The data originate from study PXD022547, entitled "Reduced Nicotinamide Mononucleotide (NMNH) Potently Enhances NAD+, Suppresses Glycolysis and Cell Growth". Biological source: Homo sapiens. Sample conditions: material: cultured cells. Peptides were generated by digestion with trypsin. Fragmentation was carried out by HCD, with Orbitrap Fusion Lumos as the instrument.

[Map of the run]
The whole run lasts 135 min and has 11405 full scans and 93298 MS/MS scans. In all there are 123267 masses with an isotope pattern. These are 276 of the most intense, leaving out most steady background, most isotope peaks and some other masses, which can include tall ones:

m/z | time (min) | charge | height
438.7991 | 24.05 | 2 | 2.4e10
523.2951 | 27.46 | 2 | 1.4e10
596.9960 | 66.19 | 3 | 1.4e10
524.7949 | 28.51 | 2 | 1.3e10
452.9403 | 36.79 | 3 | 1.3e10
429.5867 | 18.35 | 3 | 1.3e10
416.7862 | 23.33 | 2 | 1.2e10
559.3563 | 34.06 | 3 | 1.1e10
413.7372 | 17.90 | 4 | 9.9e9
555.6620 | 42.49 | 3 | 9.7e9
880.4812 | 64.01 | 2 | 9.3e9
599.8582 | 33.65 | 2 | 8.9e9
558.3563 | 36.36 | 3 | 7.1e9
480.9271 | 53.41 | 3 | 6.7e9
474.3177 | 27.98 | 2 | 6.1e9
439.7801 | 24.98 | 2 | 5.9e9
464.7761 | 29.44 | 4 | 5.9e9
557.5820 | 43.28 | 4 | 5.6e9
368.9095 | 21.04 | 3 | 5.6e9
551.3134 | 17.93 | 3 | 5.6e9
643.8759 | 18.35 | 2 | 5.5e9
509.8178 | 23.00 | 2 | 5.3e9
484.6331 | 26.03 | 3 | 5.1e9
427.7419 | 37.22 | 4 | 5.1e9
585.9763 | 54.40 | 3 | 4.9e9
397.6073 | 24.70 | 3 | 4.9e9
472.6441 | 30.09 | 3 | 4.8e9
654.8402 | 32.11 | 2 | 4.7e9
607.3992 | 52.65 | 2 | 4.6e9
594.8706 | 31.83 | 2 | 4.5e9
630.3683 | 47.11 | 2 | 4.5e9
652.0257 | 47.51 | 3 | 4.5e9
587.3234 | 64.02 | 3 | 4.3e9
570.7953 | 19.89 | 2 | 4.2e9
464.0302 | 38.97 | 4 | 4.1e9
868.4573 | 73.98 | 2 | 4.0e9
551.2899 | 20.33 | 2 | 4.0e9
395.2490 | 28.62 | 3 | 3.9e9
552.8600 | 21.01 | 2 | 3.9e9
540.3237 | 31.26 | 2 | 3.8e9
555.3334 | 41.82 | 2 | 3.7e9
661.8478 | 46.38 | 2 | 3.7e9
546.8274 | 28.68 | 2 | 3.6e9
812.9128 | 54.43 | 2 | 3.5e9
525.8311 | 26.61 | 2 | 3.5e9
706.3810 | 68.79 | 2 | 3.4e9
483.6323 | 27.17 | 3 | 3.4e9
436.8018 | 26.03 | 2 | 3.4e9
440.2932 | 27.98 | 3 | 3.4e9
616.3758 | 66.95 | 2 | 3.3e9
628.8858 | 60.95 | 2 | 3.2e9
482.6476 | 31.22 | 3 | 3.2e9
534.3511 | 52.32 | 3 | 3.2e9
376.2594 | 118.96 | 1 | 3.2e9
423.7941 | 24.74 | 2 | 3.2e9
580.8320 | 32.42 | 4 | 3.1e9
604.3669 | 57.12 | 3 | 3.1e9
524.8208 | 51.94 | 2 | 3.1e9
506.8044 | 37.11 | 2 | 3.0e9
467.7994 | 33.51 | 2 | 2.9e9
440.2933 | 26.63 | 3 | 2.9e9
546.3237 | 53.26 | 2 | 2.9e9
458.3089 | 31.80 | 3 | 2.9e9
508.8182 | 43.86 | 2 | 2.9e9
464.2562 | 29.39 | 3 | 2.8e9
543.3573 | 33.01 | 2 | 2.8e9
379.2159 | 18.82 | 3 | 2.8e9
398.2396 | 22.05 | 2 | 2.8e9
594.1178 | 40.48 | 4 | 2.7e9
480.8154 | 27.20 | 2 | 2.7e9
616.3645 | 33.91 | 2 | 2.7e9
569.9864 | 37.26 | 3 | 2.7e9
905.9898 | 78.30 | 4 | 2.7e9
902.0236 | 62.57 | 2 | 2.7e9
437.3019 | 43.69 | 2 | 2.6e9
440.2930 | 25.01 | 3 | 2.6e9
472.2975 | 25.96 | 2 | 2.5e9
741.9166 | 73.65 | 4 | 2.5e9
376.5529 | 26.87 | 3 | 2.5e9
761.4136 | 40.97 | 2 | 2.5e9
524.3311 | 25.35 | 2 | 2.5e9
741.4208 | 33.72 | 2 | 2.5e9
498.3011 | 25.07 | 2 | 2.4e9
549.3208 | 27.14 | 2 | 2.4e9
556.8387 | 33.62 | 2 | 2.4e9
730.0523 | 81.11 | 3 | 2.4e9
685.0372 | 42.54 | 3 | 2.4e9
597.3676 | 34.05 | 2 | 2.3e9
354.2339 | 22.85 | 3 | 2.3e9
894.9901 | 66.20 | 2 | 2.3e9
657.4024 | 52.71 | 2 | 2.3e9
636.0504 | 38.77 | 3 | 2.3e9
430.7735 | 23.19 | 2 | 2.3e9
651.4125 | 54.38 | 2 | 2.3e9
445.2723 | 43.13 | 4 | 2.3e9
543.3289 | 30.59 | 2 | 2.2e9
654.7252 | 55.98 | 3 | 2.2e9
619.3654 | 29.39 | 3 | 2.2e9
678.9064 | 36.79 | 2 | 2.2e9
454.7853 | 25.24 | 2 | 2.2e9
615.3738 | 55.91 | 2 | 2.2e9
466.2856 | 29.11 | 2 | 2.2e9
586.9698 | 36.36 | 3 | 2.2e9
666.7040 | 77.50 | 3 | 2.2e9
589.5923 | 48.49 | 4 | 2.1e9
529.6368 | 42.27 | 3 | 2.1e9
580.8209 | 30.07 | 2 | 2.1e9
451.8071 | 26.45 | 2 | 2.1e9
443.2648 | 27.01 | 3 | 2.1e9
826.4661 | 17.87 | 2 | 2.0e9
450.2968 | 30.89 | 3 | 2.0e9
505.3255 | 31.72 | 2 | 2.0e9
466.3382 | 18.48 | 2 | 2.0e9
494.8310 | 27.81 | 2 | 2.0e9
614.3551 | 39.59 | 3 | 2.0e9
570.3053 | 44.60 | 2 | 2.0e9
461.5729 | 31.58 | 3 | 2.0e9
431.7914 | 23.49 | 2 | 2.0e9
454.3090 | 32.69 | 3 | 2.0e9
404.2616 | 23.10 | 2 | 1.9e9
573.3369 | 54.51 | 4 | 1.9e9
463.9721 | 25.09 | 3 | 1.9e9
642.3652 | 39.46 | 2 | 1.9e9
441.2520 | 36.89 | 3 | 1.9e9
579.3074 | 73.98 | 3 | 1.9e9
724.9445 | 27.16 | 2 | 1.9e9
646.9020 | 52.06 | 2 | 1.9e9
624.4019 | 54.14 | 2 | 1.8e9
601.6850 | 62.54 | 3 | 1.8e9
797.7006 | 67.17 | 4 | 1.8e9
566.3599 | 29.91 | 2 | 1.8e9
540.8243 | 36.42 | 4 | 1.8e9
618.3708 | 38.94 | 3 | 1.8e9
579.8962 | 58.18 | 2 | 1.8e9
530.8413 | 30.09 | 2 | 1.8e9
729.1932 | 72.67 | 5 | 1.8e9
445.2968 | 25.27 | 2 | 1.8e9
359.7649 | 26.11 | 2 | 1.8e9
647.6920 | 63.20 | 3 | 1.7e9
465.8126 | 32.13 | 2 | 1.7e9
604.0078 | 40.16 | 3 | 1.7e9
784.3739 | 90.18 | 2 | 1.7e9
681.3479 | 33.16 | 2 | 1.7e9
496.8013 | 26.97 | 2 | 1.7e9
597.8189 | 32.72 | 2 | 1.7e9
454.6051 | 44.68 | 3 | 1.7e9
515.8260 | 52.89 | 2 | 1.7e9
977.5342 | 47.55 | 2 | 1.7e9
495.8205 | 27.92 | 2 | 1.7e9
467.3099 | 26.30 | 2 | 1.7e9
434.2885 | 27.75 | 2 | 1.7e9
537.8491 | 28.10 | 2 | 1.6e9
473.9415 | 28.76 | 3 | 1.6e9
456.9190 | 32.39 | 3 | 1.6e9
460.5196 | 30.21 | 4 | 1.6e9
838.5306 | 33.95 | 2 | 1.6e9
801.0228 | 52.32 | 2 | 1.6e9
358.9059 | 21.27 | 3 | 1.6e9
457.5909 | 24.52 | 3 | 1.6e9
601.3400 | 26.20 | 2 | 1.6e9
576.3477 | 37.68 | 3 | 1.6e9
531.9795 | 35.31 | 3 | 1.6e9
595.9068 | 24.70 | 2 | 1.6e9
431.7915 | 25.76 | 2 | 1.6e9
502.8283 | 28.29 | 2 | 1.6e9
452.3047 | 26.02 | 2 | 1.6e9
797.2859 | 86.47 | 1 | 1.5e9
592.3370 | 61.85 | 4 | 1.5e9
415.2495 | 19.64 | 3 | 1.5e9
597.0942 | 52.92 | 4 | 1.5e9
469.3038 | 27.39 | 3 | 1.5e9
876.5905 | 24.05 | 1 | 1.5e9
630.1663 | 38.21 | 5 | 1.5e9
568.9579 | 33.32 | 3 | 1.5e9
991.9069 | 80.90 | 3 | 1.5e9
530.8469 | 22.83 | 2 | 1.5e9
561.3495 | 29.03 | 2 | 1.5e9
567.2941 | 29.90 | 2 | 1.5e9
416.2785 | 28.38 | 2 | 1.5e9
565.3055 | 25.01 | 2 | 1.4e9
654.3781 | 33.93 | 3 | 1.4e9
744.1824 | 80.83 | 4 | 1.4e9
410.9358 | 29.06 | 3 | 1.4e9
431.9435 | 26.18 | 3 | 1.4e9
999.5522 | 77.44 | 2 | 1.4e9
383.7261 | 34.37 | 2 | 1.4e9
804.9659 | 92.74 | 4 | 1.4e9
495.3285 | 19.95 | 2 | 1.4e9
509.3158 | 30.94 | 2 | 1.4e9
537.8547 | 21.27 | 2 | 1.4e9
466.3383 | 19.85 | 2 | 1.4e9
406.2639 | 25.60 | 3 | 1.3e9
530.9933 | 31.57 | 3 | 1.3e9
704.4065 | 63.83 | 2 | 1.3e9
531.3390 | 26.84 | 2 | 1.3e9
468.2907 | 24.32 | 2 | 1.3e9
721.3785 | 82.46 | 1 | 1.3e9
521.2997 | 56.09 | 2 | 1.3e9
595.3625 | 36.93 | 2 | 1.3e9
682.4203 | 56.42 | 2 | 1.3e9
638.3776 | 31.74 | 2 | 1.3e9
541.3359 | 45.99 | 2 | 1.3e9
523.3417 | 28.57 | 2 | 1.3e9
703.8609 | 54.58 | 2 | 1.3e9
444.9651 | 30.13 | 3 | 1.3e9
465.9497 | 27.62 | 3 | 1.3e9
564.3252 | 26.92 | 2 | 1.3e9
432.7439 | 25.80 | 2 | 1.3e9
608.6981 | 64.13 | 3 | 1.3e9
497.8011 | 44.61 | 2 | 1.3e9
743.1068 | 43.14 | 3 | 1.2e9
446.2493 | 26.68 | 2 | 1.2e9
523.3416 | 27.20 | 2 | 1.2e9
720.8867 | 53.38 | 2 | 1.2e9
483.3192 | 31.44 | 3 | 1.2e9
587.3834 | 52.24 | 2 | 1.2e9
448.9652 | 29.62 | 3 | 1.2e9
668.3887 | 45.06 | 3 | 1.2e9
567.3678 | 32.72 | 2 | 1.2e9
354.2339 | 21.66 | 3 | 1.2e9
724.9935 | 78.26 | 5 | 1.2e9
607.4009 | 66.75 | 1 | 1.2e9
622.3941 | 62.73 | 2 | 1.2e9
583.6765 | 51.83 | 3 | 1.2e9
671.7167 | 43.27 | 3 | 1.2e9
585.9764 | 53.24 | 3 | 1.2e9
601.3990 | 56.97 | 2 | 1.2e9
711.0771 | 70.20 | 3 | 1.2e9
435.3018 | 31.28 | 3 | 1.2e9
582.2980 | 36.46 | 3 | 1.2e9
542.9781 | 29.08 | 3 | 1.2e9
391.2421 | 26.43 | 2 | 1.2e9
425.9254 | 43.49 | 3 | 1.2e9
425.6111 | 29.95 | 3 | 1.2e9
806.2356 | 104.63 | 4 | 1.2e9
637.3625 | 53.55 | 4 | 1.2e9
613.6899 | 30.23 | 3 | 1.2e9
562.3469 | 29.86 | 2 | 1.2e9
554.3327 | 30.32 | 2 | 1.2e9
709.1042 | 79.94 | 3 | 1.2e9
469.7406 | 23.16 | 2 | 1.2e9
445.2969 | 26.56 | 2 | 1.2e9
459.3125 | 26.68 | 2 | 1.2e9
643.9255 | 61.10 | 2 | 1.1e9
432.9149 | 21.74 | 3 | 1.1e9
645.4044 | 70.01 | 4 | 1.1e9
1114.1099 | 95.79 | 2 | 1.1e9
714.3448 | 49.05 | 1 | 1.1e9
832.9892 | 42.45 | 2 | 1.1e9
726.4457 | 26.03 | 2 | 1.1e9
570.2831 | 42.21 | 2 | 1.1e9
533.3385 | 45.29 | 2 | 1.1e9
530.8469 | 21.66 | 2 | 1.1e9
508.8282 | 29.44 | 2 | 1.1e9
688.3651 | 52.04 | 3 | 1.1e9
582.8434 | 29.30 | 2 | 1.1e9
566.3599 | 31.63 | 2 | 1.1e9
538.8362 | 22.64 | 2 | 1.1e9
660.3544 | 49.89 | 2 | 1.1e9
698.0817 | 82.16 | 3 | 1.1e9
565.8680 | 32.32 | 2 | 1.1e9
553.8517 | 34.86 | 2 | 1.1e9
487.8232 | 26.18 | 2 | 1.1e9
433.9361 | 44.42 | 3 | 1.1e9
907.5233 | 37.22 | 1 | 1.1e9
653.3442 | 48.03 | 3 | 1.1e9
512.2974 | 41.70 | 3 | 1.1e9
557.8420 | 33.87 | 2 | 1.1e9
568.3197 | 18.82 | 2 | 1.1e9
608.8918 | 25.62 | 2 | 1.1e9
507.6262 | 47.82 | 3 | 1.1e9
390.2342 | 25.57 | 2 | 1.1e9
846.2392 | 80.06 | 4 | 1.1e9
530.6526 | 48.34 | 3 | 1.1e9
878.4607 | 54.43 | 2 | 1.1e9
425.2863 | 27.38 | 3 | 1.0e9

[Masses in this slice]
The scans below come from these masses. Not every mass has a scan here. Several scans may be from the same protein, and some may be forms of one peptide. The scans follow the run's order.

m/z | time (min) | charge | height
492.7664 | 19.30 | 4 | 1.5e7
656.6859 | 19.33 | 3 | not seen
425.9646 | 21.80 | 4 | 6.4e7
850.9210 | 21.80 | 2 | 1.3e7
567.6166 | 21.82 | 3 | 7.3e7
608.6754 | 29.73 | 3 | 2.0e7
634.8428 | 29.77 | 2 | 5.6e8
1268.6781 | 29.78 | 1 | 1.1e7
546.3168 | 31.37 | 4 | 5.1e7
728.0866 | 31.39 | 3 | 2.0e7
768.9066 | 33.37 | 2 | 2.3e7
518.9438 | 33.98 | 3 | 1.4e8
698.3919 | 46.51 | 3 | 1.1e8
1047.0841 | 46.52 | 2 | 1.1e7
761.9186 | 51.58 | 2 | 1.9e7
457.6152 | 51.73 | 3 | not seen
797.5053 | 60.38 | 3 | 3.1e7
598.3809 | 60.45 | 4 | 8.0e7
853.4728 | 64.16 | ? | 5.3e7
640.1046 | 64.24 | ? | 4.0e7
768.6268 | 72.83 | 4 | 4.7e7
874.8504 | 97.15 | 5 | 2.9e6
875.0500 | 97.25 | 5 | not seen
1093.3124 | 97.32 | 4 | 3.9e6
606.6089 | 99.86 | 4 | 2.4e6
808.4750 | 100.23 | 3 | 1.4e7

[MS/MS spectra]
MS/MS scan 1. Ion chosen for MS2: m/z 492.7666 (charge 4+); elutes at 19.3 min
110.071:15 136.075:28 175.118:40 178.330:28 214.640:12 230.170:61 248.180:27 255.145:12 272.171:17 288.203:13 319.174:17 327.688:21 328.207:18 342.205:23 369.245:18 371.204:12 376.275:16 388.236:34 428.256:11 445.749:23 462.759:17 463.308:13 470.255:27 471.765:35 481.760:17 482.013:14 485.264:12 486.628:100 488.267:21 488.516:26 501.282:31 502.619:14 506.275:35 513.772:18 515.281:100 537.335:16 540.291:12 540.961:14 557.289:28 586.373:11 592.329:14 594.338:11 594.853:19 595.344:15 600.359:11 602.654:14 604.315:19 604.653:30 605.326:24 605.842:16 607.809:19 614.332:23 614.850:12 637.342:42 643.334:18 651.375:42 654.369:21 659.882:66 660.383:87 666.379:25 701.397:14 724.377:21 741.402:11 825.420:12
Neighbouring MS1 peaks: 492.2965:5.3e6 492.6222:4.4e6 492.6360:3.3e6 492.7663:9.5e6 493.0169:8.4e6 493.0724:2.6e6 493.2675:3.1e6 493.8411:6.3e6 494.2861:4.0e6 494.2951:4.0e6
Suggested sequence: [+229.1629]-RPAEATSSPTSPERPR (very strong)
From: Multiple myeloma tumor-associated protein 2 (MMTAG2, Q9BU76)
Fragment assignments: y1 175.118, y3²⁺ 214.640, intact tag 230.170, y2-NH3 255.145, y2 272.171, y5-NH3²⁺ 319.174, y5²⁺ 327.688, b4²⁺ 342.205, y6²⁺ 371.204, b7-H2O²⁺ 462.759, y8²⁺ 470.255, b7²⁺ 471.765, precursor-H2O⁴⁺ 488.267, precursor-NH3⁴⁺ 488.516, b8-H2O²⁺ 506.275, y9²⁺ 513.772, b8²⁺ 515.281, b3-NH3 537.335, y4-NH3 540.291, y10²⁺ 557.289, b10-H2O²⁺ 605.326, y11²⁺ 607.809, b10²⁺ 614.332, y5-NH3 637.342, y12²⁺ 643.334, y5 654.369, b4-NH3 666.379, y6-NH3 724.377, y6 741.402, y7-NH3 825.420

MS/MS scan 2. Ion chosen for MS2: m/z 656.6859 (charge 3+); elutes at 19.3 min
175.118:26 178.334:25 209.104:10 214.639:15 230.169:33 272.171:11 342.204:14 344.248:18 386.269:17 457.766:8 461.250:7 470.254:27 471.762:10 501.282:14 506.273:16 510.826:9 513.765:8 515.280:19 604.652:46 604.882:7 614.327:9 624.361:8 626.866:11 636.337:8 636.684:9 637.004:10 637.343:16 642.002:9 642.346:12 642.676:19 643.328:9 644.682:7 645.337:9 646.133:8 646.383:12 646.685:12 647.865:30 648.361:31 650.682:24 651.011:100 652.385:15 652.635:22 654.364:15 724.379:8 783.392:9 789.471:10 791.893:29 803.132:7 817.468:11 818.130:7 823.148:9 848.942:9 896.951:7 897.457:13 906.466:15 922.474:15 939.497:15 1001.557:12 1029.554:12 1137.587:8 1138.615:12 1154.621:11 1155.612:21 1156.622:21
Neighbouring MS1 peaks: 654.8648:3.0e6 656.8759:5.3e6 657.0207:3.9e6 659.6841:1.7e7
The same neutral mass as scan 1, in a different charge state and at about the same time. Shared peaks include scan 1's b10²⁺, y1, y2, y3²⁺, y5, y8²⁺, y9²⁺ and y12²⁺.
Suggested sequence: [+229.1629]-RPAEATSSPTSPERPR (very strong)
From: Multiple myeloma tumor-associated protein 2 (MMTAG2, Q9BU76)
Fragment assignments: y1 175.118, y3²⁺ 214.639, intact tag 230.169, y2 272.171, b4²⁺ 342.204, b1 386.269, y8-H2O²⁺ 461.250, y8²⁺ 470.254, b7²⁺ 471.762, b8-H2O²⁺ 506.273, y9²⁺ 513.765, b8²⁺ 515.280, b10²⁺ 614.327, y5-NH3 637.343, y12²⁺ 643.328, precursor-H2O³⁺ 650.682, precursor-NH3³⁺ 651.011, y5 654.364, y6-NH3 724.379, y15²⁺ 791.893, b14²⁺ 848.942, b15²⁺ 897.457, y8-NH3 922.474, y8 939.497, a8 1001.557, b8 1029.554

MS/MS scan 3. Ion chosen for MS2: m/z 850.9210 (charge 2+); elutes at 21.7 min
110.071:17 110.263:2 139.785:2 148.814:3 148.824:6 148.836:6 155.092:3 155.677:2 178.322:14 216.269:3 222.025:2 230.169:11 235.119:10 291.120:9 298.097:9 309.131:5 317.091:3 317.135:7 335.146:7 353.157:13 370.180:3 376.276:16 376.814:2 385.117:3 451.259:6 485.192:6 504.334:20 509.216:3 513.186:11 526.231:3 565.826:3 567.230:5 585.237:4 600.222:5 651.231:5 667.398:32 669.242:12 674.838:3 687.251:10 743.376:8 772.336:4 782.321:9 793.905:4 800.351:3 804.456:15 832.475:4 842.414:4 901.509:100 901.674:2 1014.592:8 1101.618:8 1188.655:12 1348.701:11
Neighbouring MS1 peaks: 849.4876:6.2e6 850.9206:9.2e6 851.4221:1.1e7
Suggested sequence: NTHC[+57.0215]SSLPHYQK[+229.1629] (very strong)
From: Matrin-3 (MATR3, P43243)
Fragment assignments: imm H 110.071, intact tag 230.169, int PH 235.119, int HC[+57.0215] 298.097, b3-H2O 335.146, b3 353.157, y1 376.276, a4 485.192, y2 504.334, b9-NH3²⁺ 509.216, b4 513.186, b5 600.222, y3 667.398, b6-H2O 669.242, b6 687.251, y10²⁺ 743.376, b7-H2O 782.321, y11²⁺ 793.905, y4 804.456, precursor-NH3²⁺ 842.414, y5 901.509, y6 1014.592, y7 1101.618, y8 1188.655

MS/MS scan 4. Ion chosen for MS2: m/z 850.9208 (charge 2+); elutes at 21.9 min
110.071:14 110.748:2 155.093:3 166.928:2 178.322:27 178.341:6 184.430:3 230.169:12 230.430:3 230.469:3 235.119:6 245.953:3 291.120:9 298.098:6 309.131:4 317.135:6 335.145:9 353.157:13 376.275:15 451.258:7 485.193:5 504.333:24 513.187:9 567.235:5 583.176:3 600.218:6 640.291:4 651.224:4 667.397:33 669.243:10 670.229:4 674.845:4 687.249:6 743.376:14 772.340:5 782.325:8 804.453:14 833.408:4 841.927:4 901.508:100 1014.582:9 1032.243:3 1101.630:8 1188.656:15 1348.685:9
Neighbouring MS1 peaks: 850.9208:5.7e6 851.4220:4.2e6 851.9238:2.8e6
Same precursor as scan 3 and at about the same time. Recurring here: scan 3's y1, y2, y3, y4, y5, y7, y8 and y10²⁺.
Suggested sequence: NTHC[+57.0215]SSLPHYQK[+229.1629] (very strong)
From: Matrin-3 (MATR3, P43243)
Fragment assignments: imm H 110.071, intact tag 230.169, int PH 235.119, int HC[+57.0215] 298.098, b3-H2O 335.145, b3 353.157, y1 376.275, a4 485.193, y2 504.333, b4 513.187, b5 600.218, y3 667.397, b6-H2O 669.243, b6-NH3 670.229, y9²⁺ 674.845, b6 687.249, y10²⁺ 743.376, b7-H2O 782.325, y4 804.453, y5 901.508, y7 1101.630, y8 1188.656, y9 1348.685

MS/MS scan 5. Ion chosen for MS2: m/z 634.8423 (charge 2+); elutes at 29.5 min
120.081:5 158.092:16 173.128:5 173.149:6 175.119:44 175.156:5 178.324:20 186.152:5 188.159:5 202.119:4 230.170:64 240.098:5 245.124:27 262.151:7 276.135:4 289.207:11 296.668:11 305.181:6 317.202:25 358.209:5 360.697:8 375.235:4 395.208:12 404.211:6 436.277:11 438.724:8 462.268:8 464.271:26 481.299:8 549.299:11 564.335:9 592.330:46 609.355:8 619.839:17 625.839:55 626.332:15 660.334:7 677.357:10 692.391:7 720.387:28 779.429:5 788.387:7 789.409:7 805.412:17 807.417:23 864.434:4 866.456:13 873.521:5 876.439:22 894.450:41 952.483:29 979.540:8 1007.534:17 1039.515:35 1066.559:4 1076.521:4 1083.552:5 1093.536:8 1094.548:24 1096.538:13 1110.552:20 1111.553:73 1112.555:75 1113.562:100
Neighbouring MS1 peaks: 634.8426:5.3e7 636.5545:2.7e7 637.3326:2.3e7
Suggested sequence: [+229.1629]-SFQQSSLSR (very strong)
From: Matrin-3 (MATR3, P43243)
Fragment assignments: imm F 120.081, y1-NH3 158.092, y1 175.119, intact tag 230.170, y2-NH3 245.124, y2 262.151, int FQ 276.135, a1 289.207, b1 317.202, y3-NH3 358.209, y3 375.235, a2 436.277, y4 462.268, b2 464.271, y5 549.299, a3 564.335, b3 592.330, precursor-H2O²⁺ 625.839, precursor-NH3²⁺ 626.332, y6-NH3 660.334, y6 677.357, a4 692.391, b4 720.387, a5 779.429, y7-NH3 788.387, b5-H2O 789.409, y7 805.412, b5 807.417, a6 866.456, b6-H2O 876.439, b6 894.450, y8 952.483, a7 979.540, b7 1007.534

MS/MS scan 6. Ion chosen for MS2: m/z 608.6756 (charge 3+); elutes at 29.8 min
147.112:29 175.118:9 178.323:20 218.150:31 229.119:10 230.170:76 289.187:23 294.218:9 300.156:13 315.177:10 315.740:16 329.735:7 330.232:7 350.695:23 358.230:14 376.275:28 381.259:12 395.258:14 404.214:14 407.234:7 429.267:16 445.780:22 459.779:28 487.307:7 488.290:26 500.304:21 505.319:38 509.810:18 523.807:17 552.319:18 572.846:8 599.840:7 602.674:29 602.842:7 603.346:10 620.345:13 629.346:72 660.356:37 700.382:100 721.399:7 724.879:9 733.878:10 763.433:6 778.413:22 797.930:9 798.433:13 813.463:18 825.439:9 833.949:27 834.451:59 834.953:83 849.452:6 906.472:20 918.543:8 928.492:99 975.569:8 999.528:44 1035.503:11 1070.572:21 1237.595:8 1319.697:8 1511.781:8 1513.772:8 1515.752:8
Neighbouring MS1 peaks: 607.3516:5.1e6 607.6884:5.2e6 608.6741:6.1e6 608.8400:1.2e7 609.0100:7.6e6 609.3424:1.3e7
Suggested sequence: [+229.1629]-K[+229.1629]AMEGAGTDEK[+229.1629] (very strong)
From: Annexin A6 (ANXA6, P08133)
Fragment assignments: intact tag 230.170, b1²⁺ 294.218, b2²⁺ 329.735, y1 376.275, b3²⁺ 395.258, b4²⁺ 459.779, y2-H2O 487.307, b5²⁺ 488.290, y2 505.319, b6²⁺ 523.807, b7²⁺ 552.319, precursor-H2O³⁺ 602.674, b8²⁺ 602.842, b8²⁺ M+1 603.346, y3 620.345, b9²⁺ 660.356, y4 721.399, b10²⁺ 724.879, y5 778.413, y6 849.452, y7 906.472, b4 918.543, b5 975.569, y10 1237.595, b9 1319.697

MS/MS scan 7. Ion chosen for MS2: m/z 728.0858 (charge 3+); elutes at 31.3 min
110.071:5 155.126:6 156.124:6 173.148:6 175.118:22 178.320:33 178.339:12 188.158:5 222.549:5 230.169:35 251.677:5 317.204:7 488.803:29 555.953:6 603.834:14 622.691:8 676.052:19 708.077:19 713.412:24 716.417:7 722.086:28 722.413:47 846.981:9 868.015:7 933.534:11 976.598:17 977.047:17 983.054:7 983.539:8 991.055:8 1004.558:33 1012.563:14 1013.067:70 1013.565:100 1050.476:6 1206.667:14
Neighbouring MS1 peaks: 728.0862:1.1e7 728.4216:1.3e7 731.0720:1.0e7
Suggested sequence: [+229.1629]-SMK[+229.1629]GAGTDEK[+229.1629]TLTR (strong)
From: Annexin A6 (ANXA6, P08133)
Fragment assignments: y1 175.118, intact tag 230.169, b1 317.204, y6²⁺ 488.803, b8²⁺ 603.834, y13³⁺ 622.691, precursor-H2O³⁺ 722.086, precursor-NH3³⁺ 722.413, b10²⁺ 846.981, y12²⁺ 868.015, y13²⁺ 933.534, y6 976.598, b13²⁺ 1004.558, b8 1206.667

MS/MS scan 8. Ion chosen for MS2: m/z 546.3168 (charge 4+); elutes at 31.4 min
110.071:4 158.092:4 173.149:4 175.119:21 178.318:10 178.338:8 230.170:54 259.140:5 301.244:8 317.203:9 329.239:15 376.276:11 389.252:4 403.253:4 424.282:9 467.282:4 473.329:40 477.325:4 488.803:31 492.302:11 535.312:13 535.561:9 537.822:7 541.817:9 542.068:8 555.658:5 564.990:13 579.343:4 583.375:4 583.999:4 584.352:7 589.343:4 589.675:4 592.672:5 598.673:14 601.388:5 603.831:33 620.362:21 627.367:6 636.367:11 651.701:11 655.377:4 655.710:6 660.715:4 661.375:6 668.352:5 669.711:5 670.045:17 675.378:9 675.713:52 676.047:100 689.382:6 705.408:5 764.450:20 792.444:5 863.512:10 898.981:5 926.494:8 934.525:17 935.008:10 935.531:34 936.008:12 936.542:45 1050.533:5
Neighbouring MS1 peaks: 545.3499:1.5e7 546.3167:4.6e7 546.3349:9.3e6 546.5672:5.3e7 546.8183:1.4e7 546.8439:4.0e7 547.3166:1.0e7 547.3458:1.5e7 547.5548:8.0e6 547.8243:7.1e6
Same neutral mass as scan 7, at another charge and at about the same time. Shared peaks include that scan's b1, b8²⁺, y1 and y6²⁺.
Suggested sequence: [+229.1629]-SMK[+229.1629]GAGTDEK[+229.1629]TLTR (very strong)
From: Annexin A6 (ANXA6, P08133)
Fragment assignments: y1-NH3 158.092, y1 175.119, intact tag 230.170, y2-NH3 259.140, b1 317.203, y3 389.252, b3²⁺ 403.253, y5²⁺ 424.282, b5²⁺ 467.282, y6²⁺ 488.803, precursor-H2O⁴⁺ 541.817, precursor-H2O⁴⁺ M+1 542.068, b10³⁺ 564.990, b11³⁺ 598.673, b8²⁺ 603.831, b12³⁺ 636.367, b9²⁺ 668.352, b13³⁺ 670.045, y11²⁺ 689.382

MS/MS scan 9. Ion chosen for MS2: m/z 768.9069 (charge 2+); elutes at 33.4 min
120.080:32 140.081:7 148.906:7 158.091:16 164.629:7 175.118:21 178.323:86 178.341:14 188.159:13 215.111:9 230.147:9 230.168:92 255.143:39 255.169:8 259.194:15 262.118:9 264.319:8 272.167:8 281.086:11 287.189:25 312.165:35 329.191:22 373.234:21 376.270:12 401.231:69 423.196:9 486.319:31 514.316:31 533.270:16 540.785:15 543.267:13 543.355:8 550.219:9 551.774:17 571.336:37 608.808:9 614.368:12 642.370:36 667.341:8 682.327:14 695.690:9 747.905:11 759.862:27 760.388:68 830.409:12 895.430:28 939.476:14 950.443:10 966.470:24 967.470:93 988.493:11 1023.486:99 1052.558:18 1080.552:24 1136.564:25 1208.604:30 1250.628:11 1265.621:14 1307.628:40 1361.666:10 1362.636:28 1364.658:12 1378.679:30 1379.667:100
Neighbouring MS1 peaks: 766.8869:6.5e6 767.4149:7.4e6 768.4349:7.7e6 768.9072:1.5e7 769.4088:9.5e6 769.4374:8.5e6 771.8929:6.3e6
Suggested sequence: [+229.1629]-GNLGAGNGN[-17.0265]LQGPR (weak); else [+229.1629]-GNLGAGN[-17.0265]GNLQGPR (very weak)
Too few site-determining ions to place the modification firmly.
From: Matrin-3 (MATR3, P43243), if the peptide is right
Fragment assignments (best match): y1-NH3 158.091, y1 175.118, intact tag 230.168, y2-NH3 255.143, a1 259.194, y2 272.167, b1 287.189, y3-NH3 312.165, y3 329.191, a2 373.234, b2 401.231, a3 486.319, b3 514.316, b4 571.336, b5 642.370, y6 667.341, precursor-NH3²⁺ 760.388, y9 895.430, a9 939.476, b9-NH3 950.443, y10 966.470, b9 967.470, y11 1023.486, a10 1052.558, b10 1080.552, y12 1136.564, b11 1208.604, y13 1250.628, b12 1265.621

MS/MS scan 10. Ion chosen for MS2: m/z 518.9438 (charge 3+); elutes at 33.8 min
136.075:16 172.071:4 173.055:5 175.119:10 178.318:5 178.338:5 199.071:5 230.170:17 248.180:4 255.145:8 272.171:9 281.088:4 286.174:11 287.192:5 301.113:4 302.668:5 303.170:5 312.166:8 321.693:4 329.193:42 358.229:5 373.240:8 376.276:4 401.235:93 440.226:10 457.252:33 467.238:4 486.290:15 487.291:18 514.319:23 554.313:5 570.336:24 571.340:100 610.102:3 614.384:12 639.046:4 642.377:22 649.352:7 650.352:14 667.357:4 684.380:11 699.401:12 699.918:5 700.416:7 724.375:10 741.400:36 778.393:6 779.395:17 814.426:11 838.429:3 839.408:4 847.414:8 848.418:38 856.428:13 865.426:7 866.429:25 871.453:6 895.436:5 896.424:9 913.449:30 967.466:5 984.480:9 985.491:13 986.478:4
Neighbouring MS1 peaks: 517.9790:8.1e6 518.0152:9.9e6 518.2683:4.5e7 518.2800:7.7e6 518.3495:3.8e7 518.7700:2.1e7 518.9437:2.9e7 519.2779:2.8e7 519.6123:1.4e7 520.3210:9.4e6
Suggested sequence: [+229.1629]-GNLGAGN[+0.9840]GNLQGPR (very strong)
From: Matrin-3 (MATR3, P43243)
Fragment assignments: int GN 172.071, int GN[+0.9840] 173.055, y1 175.119, intact tag 230.170, y2-NH3 255.145, y2 272.171, b1 287.192, int GAGN[+0.9840] 301.113, y3-NH3 312.166, y3 329.193, a2 373.240, b2 401.235, y4-NH3 440.226, y4 457.252, b3 514.319, b4-NH3 554.313, y5 570.336, b4 571.340, a5 614.384, b5 642.377, y6-NH3 667.357, y6 684.380, b6 699.401, y7-NH3 724.375, y7 741.400, b7 814.426, y8-NH3 839.408, y8 856.428, b8 871.453, y9-NH3 896.424, y9 913.449, y10 984.480, b9 985.491

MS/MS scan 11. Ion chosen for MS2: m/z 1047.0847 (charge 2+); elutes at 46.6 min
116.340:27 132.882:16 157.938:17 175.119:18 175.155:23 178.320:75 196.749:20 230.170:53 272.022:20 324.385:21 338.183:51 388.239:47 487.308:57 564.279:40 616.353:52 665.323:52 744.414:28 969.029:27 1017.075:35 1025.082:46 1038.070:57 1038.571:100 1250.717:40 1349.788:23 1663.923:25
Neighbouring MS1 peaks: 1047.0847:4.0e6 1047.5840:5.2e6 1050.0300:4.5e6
Suggested sequence: [+229.1629]-SAVEQVVK[+229.1629]ETPEYR (very strong)
From: E3 ubiquitin-protein ligase BRE1A (RNF20, Q5VTR2)
Fragment assignments: y1 175.119, intact tag 230.170, y2 338.183, b2 388.239, b3 487.308, y4 564.279, b4 616.353, y5 665.323, b5 744.414, precursor-H2O²⁺ 1038.070, precursor-NH3²⁺ 1038.571

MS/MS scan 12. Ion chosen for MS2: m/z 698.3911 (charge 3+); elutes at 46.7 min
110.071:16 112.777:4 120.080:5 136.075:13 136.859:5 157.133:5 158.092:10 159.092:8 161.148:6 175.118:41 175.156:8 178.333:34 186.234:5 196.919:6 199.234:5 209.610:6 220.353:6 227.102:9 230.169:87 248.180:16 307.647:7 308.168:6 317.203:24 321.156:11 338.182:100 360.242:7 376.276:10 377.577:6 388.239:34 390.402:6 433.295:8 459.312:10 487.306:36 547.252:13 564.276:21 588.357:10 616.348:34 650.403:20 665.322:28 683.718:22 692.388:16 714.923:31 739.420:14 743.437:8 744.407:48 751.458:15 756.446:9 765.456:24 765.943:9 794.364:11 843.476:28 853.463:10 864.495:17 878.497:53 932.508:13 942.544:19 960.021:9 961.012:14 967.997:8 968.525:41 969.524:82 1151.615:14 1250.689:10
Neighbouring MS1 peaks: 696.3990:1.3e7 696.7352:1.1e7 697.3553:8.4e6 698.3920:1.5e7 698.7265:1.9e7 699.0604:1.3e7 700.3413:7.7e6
Same neutral mass as scan 11, in a different charge state and at about the same time. Shared peaks include that scan's b2, b3, b4, b5, y1, y2, y4 and y5.
Suggested sequence: [+229.1629]-SAVEQVVK[+229.1629]ETPEYR (very strong)
From: E3 ubiquitin-protein ligase BRE1A (RNF20, Q5VTR2)
Fragment assignments: imm Y 136.075, y1-NH3 158.092, y1 175.118, int PE 227.102, intact tag 230.169, b1 317.203, y2-NH3 321.156, y2 338.182, a2 360.242, b2 388.239, a3 459.312, b3 487.306, y4-NH3 547.252, y4 564.276, a4 588.357, b4 616.348, b8²⁺ 650.403, y5 665.322, precursor-H2O³⁺ 692.388, b9²⁺ 714.923, y10²⁺ 739.420, b5 744.407, b10-H2O²⁺ 756.446, b10²⁺ 765.456, y6 794.364, b6 843.476, y12²⁺ 853.463, b12²⁺ 878.497, b7 942.544, b13²⁺ 960.021, y7 1151.615, y8 1250.689

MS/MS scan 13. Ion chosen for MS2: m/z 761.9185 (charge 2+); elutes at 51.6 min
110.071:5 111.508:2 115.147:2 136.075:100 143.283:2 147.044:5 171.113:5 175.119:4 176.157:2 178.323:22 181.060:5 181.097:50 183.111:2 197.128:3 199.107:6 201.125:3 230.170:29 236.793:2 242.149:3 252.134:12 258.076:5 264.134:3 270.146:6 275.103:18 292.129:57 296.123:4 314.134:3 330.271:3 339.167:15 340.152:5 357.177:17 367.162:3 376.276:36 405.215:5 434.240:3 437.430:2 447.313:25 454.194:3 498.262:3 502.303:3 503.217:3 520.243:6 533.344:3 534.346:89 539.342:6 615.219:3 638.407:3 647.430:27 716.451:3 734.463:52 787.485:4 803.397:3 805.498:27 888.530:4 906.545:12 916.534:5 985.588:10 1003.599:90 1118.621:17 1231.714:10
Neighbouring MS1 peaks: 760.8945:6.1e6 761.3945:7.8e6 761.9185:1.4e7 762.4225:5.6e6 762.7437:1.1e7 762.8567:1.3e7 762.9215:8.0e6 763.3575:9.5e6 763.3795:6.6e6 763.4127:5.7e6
Suggested sequence: YQLDPTASISAK[+229.1629] (very strong)
From: Non-selective voltage-gated ion channel VDAC2 (VDAC2, P45880)
Fragment assignments: imm Y 136.075, int PT-CO 171.113, int PT-H2O 181.097, int SI-H2O 183.111, int PT 199.107, int SI 201.125, intact tag 230.170, int QL 242.149, int PTA-H2O 252.134, a2 264.134, int PTA 270.146, b2-NH3 275.103, b2 292.129, int DPT-H2O 296.123, int DPT 314.134, int QLD 357.177, y1 376.276, b3 405.215, y2 447.313, y8²⁺ 502.303, b4-NH3 503.217, b4 520.243, y3 534.346, y4 647.430, y5-H2O 716.451, y5 734.463, y6-H2O 787.485, y6 805.498, y7-H2O 888.530, y7 906.545, y8-H2O 985.588, y8 1003.599, y9 1118.621, y10 1231.714

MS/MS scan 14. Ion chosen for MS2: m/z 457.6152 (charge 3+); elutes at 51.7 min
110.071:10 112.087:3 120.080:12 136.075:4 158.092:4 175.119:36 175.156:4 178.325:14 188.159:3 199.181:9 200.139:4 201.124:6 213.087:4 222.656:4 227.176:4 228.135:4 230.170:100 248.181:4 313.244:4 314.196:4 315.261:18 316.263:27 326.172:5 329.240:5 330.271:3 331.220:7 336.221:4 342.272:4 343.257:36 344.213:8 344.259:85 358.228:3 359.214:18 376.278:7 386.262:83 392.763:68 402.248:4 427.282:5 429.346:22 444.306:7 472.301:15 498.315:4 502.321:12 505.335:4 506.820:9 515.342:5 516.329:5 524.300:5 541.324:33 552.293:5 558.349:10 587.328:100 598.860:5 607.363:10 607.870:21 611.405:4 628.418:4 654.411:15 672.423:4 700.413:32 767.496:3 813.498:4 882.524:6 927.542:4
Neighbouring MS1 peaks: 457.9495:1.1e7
Suggested sequence: [+229.1629]-EIDLLNIRR (very strong)
From: Annexin A6 (ANXA6, P08133)
Fragment assignments: imm R-NH3 112.087, y1-NH3 158.092, y1 175.119, int LL-CO 199.181, int LN-CO 200.139, y3²⁺ 222.656, int LL 227.176, int LN 228.135, intact tag 230.170, y2-NH3 314.196, y2 331.220, y5²⁺ 336.221, b1 359.214, y6²⁺ 392.763, y3-NH3 427.282, y3 444.306, b2 472.301, y8²⁺ 506.820, y4-NH3 541.324, y4 558.349, b3 587.328, b8²⁺ 598.860, y5-NH3 654.411, b4 700.413, y6-NH3 767.496, b5 813.498, y7-NH3 882.524, b6 927.542

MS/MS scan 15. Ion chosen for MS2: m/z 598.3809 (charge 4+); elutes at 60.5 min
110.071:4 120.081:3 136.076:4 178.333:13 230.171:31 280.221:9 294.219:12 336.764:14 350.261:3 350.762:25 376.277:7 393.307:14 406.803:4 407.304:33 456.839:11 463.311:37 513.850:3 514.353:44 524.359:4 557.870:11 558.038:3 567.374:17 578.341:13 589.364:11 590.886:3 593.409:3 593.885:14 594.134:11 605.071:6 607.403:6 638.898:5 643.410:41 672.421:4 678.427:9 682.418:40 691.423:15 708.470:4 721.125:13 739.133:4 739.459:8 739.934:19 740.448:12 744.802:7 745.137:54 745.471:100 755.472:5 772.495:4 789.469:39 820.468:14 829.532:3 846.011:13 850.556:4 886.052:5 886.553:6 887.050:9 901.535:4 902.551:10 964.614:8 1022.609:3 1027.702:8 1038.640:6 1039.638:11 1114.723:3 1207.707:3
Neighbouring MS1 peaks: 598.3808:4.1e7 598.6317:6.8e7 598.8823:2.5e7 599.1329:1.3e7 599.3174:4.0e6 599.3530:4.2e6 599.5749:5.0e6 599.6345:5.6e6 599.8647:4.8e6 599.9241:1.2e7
Suggested sequence: [+229.1629]-K[+229.1629]LIVDSVK[+229.1629]ELDSK[+229.1629] (very strong)
From: Double-strand-break repair protein rad21 homolog (RAD21, O60216)
Fragment assignments: intact tag 230.171, b1²⁺ 294.219, b2²⁺ 350.762, y1 376.277, b3²⁺ 407.304, b4²⁺ 456.839, y2 463.311, b5²⁺ 514.353, b8³⁺ 524.359, b6²⁺ 557.870, b9³⁺ 567.374, y3 578.341, y6²⁺ 589.364, precursor-H2O⁴⁺ 593.885, precursor-NH3⁴⁺ 594.134, b10³⁺ 605.071, b7²⁺ 607.403, y7²⁺ 638.898, b11³⁺ 643.410, b12³⁺ 672.421, y8²⁺ 682.418, y4 691.423, y9²⁺ 739.934, y10²⁺ 789.469, y5 820.468, y11²⁺ 846.011, b9²⁺ 850.556, y12²⁺ 902.551, b11²⁺ 964.614, b5 1027.702, b6 1114.723

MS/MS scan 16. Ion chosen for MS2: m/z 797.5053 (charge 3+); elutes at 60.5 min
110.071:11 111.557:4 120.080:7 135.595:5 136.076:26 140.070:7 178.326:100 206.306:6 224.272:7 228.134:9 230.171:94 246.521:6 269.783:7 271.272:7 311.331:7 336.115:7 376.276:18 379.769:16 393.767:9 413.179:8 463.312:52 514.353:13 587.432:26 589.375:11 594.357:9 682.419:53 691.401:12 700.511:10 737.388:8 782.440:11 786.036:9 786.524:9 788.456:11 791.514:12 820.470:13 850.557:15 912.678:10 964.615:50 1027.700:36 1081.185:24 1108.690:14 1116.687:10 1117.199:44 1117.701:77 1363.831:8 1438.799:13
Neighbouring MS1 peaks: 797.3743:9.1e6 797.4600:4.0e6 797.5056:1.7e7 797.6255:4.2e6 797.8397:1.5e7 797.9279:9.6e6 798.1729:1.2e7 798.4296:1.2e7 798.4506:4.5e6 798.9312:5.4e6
Same neutral mass as scan 15, in a different charge state and at about the same time. Shared peaks include that scan's b5²⁺, b9²⁺, b11²⁺, y1, y2, y5, y6²⁺ and y8²⁺.
Suggested sequence: [+229.1629]-K[+229.1629]LIVDSVK[+229.1629]ELDSK[+229.1629] (very strong)
From: Double-strand-break repair protein rad21 homolog (RAD21, O60216)
Fragment assignments: intact tag 230.171, y1 376.276, y2 463.312, b5²⁺ 514.353, b1 587.432, y6²⁺ 589.375, y8²⁺ 682.419, b2 700.511, b8²⁺ 786.036, precursor-H2O³⁺ 791.514, y5 820.470, b9²⁺ 850.557, b4 912.678, b11²⁺ 964.615, b5 1027.700, y8 1363.831

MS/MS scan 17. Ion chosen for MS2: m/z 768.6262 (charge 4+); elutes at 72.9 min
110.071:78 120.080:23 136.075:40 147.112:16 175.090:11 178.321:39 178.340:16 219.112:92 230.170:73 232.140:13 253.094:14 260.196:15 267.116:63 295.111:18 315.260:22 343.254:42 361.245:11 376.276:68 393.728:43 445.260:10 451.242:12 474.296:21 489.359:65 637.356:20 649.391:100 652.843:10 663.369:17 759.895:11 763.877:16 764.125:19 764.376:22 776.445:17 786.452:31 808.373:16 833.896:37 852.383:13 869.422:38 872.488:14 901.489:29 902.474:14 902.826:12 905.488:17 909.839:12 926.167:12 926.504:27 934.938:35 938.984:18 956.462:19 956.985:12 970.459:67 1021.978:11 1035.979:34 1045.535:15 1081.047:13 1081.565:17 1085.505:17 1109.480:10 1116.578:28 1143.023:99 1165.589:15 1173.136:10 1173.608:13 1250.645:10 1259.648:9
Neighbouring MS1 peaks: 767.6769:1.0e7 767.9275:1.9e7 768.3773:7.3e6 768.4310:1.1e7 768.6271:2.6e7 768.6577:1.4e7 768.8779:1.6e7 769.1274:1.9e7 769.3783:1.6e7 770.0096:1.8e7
Suggested sequence: [+229.1629]-SQAFIEMETREDAMAMVDHC[+57.0215]LK[+229.1629] selected as M+1 (very strong)
From: Matrin-3 (MATR3, P43243)
Fragment assignments: imm H 110.071, imm F 120.080, int AF 219.112, intact tag 230.170, int DH 253.094, y1 376.276, y4²⁺ 393.728, b2 445.260, y5²⁺ 451.242, y2 489.359, y3 649.391, b4 663.369, precursor-H2O⁴⁺ 763.877, precursor-NH3⁴⁺ 764.125, precursor-NH3⁴⁺ M+1 764.376, b5 776.445, y4 786.452, b12²⁺ 833.896, b13²⁺ 869.422, y5 901.489, b6 905.488, b14²⁺ 934.938, b15²⁺ 970.459, b16²⁺ 1035.979, b17²⁺ 1085.505, b18²⁺ 1143.023, b8 1165.589

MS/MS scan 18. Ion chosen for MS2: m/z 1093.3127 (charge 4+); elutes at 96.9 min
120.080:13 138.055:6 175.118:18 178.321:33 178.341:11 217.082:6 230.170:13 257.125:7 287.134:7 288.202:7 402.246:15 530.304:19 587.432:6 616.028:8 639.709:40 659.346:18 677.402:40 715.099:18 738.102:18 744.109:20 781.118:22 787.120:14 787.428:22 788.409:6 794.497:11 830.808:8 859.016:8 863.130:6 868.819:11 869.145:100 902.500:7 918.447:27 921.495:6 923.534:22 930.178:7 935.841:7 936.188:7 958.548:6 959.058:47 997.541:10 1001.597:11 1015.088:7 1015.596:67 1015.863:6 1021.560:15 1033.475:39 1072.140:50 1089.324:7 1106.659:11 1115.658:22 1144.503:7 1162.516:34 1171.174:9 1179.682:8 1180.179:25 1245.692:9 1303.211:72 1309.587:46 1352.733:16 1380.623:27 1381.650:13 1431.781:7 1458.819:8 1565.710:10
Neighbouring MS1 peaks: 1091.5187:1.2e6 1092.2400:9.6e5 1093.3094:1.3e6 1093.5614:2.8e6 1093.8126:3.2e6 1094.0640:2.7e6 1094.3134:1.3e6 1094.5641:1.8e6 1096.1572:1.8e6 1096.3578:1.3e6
Suggested sequence: [+229.1629]-K[+229.1629]LAMAK[+229.1629]QEEEALLSEMDVTGQAFEDMQEQNIR (very strong)
From: E3 ubiquitin-protein ligase BRE1A (RNF20, Q5VTR2)
Fragment assignments: imm F 120.080, y1 175.118, int SE 217.082, intact tag 230.170, int GQA 257.125, int TGQ 287.134, y2 288.202, y3 402.246, y4 530.304, b1 587.432, b10³⁺ 616.028, b11³⁺ 639.709, y5 659.346, b12³⁺ 677.402, b13³⁺ 715.099, b14³⁺ 744.109, b15³⁺ 787.120, b8²⁺ 794.497, b16³⁺ 830.808, b9²⁺ 859.016, b17³⁺ 869.145, y7 918.447, b10²⁺ 923.534, b19³⁺ 935.841, b11²⁺ 959.058, b21³⁺ 997.541, b12²⁺ 1015.596, y8 1033.475, b13²⁺ 1072.140, b14-H2O²⁺ 1106.659, b14²⁺ 1115.658, y9-H2O 1144.503, y9 1162.516, b15-H2O²⁺ 1171.174, b15²⁺ 1180.179, b16²⁺ 1245.692, b17²⁺ 1303.211, y10 1309.587, b18²⁺ 1352.733, y11 1380.623, b20²⁺ 1431.781, y13 1565.710

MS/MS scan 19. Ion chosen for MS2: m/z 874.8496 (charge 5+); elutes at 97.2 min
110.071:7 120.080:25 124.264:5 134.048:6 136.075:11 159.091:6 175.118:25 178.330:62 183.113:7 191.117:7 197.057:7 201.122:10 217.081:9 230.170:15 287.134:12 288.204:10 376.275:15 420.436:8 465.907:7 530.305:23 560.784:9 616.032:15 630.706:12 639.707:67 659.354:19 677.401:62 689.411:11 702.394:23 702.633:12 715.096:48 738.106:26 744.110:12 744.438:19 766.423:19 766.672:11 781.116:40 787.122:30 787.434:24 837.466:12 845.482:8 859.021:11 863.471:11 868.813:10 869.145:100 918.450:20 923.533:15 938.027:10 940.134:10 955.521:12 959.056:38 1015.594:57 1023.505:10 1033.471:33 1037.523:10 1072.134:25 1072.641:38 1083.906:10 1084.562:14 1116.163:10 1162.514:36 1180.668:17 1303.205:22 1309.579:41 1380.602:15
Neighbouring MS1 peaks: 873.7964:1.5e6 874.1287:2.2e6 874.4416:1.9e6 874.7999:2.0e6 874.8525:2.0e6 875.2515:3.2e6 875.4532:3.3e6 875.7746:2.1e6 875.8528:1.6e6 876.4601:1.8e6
The same neutral mass as scan 18, at another charge and at about the same time. Recurring here: scan 18's y2, y4, y5, y7, y8, y9, y10 and y11.
Suggested sequence: [+229.1629]-K[+229.1629]LAMAK[+229.1629]QEEEALLSEMDVTGQAFEDMQEQNIR (very strong)
From: E3 ubiquitin-protein ligase BRE1A (RNF20, Q5VTR2)
Fragment assignments: imm F 120.080, y1 175.118, int LS-H2O 183.113, int LS 201.122, int SE 217.081, intact tag 230.170, int TGQ 287.134, y2 288.204, y4 530.305, b10³⁺ 616.032, b11³⁺ 639.707, y5 659.354, b12³⁺ 677.401, b13³⁺ 715.096, b14³⁺ 744.110, b14³⁺ M+1 744.438, b15³⁺ 787.122, b9²⁺ 859.021, b17³⁺ 869.145, y7 918.450, b10²⁺ 923.533, b11²⁺ 959.056, b12²⁺ 1015.594, y8 1033.471, b13²⁺ 1072.134, b13²⁺ M+1 1072.641, y9 1162.514, b17²⁺ 1303.205, y10 1309.579, y11 1380.602

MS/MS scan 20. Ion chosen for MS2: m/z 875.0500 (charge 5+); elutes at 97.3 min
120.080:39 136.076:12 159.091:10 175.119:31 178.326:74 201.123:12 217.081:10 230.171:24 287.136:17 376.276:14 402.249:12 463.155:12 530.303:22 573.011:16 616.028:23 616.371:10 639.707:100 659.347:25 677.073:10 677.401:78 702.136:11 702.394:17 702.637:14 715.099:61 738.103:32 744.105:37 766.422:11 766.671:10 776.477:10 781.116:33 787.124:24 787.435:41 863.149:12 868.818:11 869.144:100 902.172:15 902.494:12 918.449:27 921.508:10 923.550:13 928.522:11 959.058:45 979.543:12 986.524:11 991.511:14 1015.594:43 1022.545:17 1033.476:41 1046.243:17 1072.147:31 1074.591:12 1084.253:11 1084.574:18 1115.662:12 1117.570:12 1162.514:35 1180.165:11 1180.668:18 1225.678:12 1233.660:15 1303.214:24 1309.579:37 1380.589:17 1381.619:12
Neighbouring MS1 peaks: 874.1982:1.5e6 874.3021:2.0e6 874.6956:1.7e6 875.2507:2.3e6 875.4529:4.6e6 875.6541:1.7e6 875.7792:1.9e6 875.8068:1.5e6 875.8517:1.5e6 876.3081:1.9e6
Suggested sequence: [+229.1629]-K[+229.1629]LAMAK[+229.1629]QEEEALLSEMDVTGQAFEDMQEQNIR selected as M+1 (very strong)
From: E3 ubiquitin-protein ligase BRE1A (RNF20, Q5VTR2)
Fragment assignments: imm F 120.080, y1 175.119, int LS 201.123, int SE 217.081, intact tag 230.171, int TGQ 287.136, y3 402.249, y4 530.303, b9³⁺ 573.011, b10³⁺ 616.028, b11³⁺ 639.707, y5 659.347, b12³⁺ 677.401, b13³⁺ 715.099, b14³⁺ 744.105, b15³⁺ 787.124, b17³⁺ 869.144, b18³⁺ 902.172, y7 918.449, b10²⁺ 923.550, b11²⁺ 959.058, b12²⁺ 1015.594, y8 1033.476, b13²⁺ 1072.147, b14²⁺ 1115.662, y9 1162.514, b15²⁺ 1180.165, b15²⁺ M+1 1180.668, b17²⁺ 1303.214, y10 1309.579

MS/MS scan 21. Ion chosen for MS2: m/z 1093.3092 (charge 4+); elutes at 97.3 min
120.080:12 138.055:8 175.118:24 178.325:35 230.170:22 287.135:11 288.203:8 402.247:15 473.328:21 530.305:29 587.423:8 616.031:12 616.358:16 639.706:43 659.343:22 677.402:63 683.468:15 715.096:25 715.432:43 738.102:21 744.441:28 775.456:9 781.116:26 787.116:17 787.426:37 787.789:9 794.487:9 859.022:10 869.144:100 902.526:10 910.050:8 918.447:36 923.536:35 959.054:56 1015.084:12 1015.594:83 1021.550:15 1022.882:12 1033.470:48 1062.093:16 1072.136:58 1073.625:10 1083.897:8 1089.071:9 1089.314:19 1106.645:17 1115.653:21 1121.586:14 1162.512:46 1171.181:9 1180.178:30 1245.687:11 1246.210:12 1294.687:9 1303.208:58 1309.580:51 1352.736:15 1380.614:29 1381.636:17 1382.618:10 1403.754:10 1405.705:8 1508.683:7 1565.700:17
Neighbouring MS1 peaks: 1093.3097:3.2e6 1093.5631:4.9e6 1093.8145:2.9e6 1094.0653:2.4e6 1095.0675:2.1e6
The same neutral mass as scan 19, at another charge and at about the same time. Shared peaks include scan 19's y2, y4, y5, y7, y8, y9, y10 and y11.
Suggested sequence: [+229.1629]-K[+229.1629]LAMAK[+229.1629]QEEEALLSEMDVTGQAFEDMQEQNIR (very strong)
From: E3 ubiquitin-protein ligase BRE1A (RNF20, Q5VTR2)
Fragment assignments: imm F 120.080, y1 175.118, intact tag 230.170, int TGQ 287.135, y2 288.203, y3 402.247, y4 530.305, b1 587.423, b10³⁺ 616.031, b11³⁺ 639.706, y5 659.343, b12³⁺ 677.402, b13³⁺ 715.096, b13³⁺ M+1 715.432, b15³⁺ 787.116, b8²⁺ 794.487, b9²⁺ 859.022, b17³⁺ 869.144, y7 918.447, b10²⁺ 923.536, b11²⁺ 959.054, b12²⁺ 1015.594, y8 1033.470, b13²⁺ 1072.136, b14-H2O²⁺ 1106.645, b14²⁺ 1115.653, y9 1162.512, b15-H2O²⁺ 1171.181, b15²⁺ 1180.178, b16²⁺ 1245.687, b17-NH3²⁺ 1294.687, b17²⁺ 1303.208, y10 1309.580, b18²⁺ 1352.736, y11 1380.614, y12 1508.683, y13 1565.700

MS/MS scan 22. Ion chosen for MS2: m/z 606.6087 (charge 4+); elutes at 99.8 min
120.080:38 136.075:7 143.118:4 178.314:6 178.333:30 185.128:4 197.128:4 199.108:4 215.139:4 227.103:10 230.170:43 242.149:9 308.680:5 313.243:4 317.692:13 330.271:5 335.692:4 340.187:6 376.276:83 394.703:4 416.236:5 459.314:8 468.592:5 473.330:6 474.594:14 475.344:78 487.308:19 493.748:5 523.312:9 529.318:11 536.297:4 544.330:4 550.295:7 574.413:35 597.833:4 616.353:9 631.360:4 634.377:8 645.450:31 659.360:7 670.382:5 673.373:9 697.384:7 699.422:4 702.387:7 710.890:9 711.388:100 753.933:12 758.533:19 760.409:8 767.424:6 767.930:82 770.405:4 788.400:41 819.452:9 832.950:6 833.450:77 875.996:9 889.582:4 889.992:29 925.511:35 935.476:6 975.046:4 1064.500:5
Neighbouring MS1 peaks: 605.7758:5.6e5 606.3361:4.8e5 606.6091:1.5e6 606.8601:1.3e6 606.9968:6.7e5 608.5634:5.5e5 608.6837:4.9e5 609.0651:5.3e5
Suggested sequence: [+229.1629]-GELSGDFEK[+229.1629]LMLAVVK[+229.1629] (very strong)
From: Annexin A6 (ANXA6, P08133)
Fragment assignments: imm F 120.080, int LA 185.128, intact tag 230.170, y1 376.276, b2 416.236, int EK[+229.1629]-CO 459.314, y2 475.344, int EK[+229.1629] 487.308, b3 529.318, y3 574.413, b4 616.353, int FEK[+229.1629] 634.377, y4 645.450, b5 673.373, b9-H2O²⁺ 702.387, b9²⁺ 711.388, y5 758.533, a6 760.409, b10²⁺ 767.930, b6 788.400, b11²⁺ 833.450, y6 889.582, b12²⁺ 889.992, b13²⁺ 925.511, b7 935.476, b14²⁺ 975.046

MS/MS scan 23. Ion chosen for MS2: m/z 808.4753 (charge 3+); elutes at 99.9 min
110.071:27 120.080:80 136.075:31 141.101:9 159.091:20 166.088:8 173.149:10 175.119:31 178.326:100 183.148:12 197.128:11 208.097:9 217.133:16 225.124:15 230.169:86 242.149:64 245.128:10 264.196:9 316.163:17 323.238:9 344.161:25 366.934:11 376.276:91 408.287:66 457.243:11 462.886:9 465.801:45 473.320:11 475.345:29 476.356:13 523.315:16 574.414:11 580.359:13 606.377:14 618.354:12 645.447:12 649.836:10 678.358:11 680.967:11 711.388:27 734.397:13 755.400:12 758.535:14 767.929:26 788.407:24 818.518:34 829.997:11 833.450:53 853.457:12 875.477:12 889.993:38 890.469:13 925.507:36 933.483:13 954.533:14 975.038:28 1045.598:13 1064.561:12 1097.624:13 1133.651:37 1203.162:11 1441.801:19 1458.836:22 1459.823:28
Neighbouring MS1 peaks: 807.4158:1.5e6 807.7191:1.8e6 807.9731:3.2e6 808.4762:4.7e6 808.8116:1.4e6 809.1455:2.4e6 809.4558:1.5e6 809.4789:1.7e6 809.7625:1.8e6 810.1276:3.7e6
The same neutral mass as scan 22, at another charge and at about the same time. Recurring here: scan 22's b12²⁺, b13²⁺, b14²⁺, y1, y2, y3, y4 and y5.
Suggested sequence: [+229.1629]-GELSGDFEK[+229.1629]LMLAVVK[+229.1629] (very strong)
From: Annexin A6 (ANXA6, P08133)
Fragment assignments: imm F 120.080, intact tag 230.169, y1 376.276, y2 475.345, y3 574.414, y4 645.447, b9²⁺ 711.388, y5 758.535, b10²⁺ 767.929, b6 788.407, y10²⁺ 818.518, b11²⁺ 833.450, b12²⁺ 889.993, b13²⁺ 925.507, b14²⁺ 975.038

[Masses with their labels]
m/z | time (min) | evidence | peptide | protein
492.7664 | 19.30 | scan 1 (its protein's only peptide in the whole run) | [+229.1629]-RPAEATSSPTSPERPR | MMTAG2 (rests on one peptide)
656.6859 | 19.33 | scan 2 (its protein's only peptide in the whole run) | [+229.1629]-RPAEATSSPTSPERPR | MMTAG2 (rests on one peptide)
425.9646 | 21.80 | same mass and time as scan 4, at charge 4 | NTHC[+57.0215]SSLPHYQK[+229.1629] | MATR3
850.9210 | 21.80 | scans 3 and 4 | NTHC[+57.0215]SSLPHYQK[+229.1629] | MATR3
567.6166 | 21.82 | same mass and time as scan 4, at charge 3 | NTHC[+57.0215]SSLPHYQK[+229.1629] | MATR3
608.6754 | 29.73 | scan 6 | [+229.1629]-K[+229.1629]AMEGAGTDEK[+229.1629] | ANXA6
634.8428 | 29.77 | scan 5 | [+229.1629]-SFQQSSLSR | MATR3
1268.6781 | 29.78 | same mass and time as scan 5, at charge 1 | [+229.1629]-SFQQSSLSR | MATR3
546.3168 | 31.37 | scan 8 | [+229.1629]-SMK[+229.1629]GAGTDEK[+229.1629]TLTR | ANXA6
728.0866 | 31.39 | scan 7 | [+229.1629]-SMK[+229.1629]GAGTDEK[+229.1629]TLTR | ANXA6
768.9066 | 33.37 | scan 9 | [+229.1629]-GNLGAGNGN[-17.0265]LQGPR (only a guess) | MATR3, if the peptide is right
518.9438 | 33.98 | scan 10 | [+229.1629]-GNLGAGN[+0.9840]GNLQGPR | MATR3
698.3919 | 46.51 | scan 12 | [+229.1629]-SAVEQVVK[+229.1629]ETPEYR | RNF20
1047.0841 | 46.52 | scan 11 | [+229.1629]-SAVEQVVK[+229.1629]ETPEYR | RNF20
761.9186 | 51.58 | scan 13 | YQLDPTASISAK[+229.1629] | VDAC2
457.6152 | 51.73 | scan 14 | [+229.1629]-EIDLLNIRR | ANXA6
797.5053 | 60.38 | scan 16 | [+229.1629]-K[+229.1629]LIVDSVK[+229.1629]ELDSK[+229.1629] | RAD21
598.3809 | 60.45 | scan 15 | [+229.1629]-K[+229.1629]LIVDSVK[+229.1629]ELDSK[+229.1629] | RAD21
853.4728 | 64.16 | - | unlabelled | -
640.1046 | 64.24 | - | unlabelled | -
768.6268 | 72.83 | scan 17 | [+229.1629]-SQAFIEMETREDAMAMVDHC[+57.0215]LK[+229.1629] selected as M+1 | MATR3
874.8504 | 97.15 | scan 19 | [+229.1629]-K[+229.1629]LAMAK[+229.1629]QEEEALLSEMDVTGQAFEDMQEQNIR | RNF20
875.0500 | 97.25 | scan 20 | [+229.1629]-K[+229.1629]LAMAK[+229.1629]QEEEALLSEMDVTGQAFEDMQEQNIR selected as M+1 | RNF20
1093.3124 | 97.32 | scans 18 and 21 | [+229.1629]-K[+229.1629]LAMAK[+229.1629]QEEEALLSEMDVTGQAFEDMQEQNIR | RNF20
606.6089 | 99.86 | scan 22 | [+229.1629]-GELSGDFEK[+229.1629]LMLAVVK[+229.1629] | ANXA6
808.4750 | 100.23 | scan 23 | [+229.1629]-GELSGDFEK[+229.1629]LMLAVVK[+229.1629] | ANXA6

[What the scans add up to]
- Scans 3, 4, 5, 10 and 17: 4 peptides of Matrin-3 (MATR3, P43243). These scans cover residues 4-12, 374-387, 533-554 and 818-829 of its 847 residues. Scan 9 may belong here too.
- Scans 6, 7, 8, 14, 22 and 23: 4 peptides of Annexin A6 (ANXA6, P08133). These scans cover residues 232-247, 446-456, 611-624 and 631-639 of its 673 residues.
- Scans 11, 12, 18, 19, 20 and 21: 2 peptides of E3 ubiquitin-protein ligase BRE1A (RNF20, Q5VTR2). These scans cover residues 369-382 and 717-748 of its 975 residues.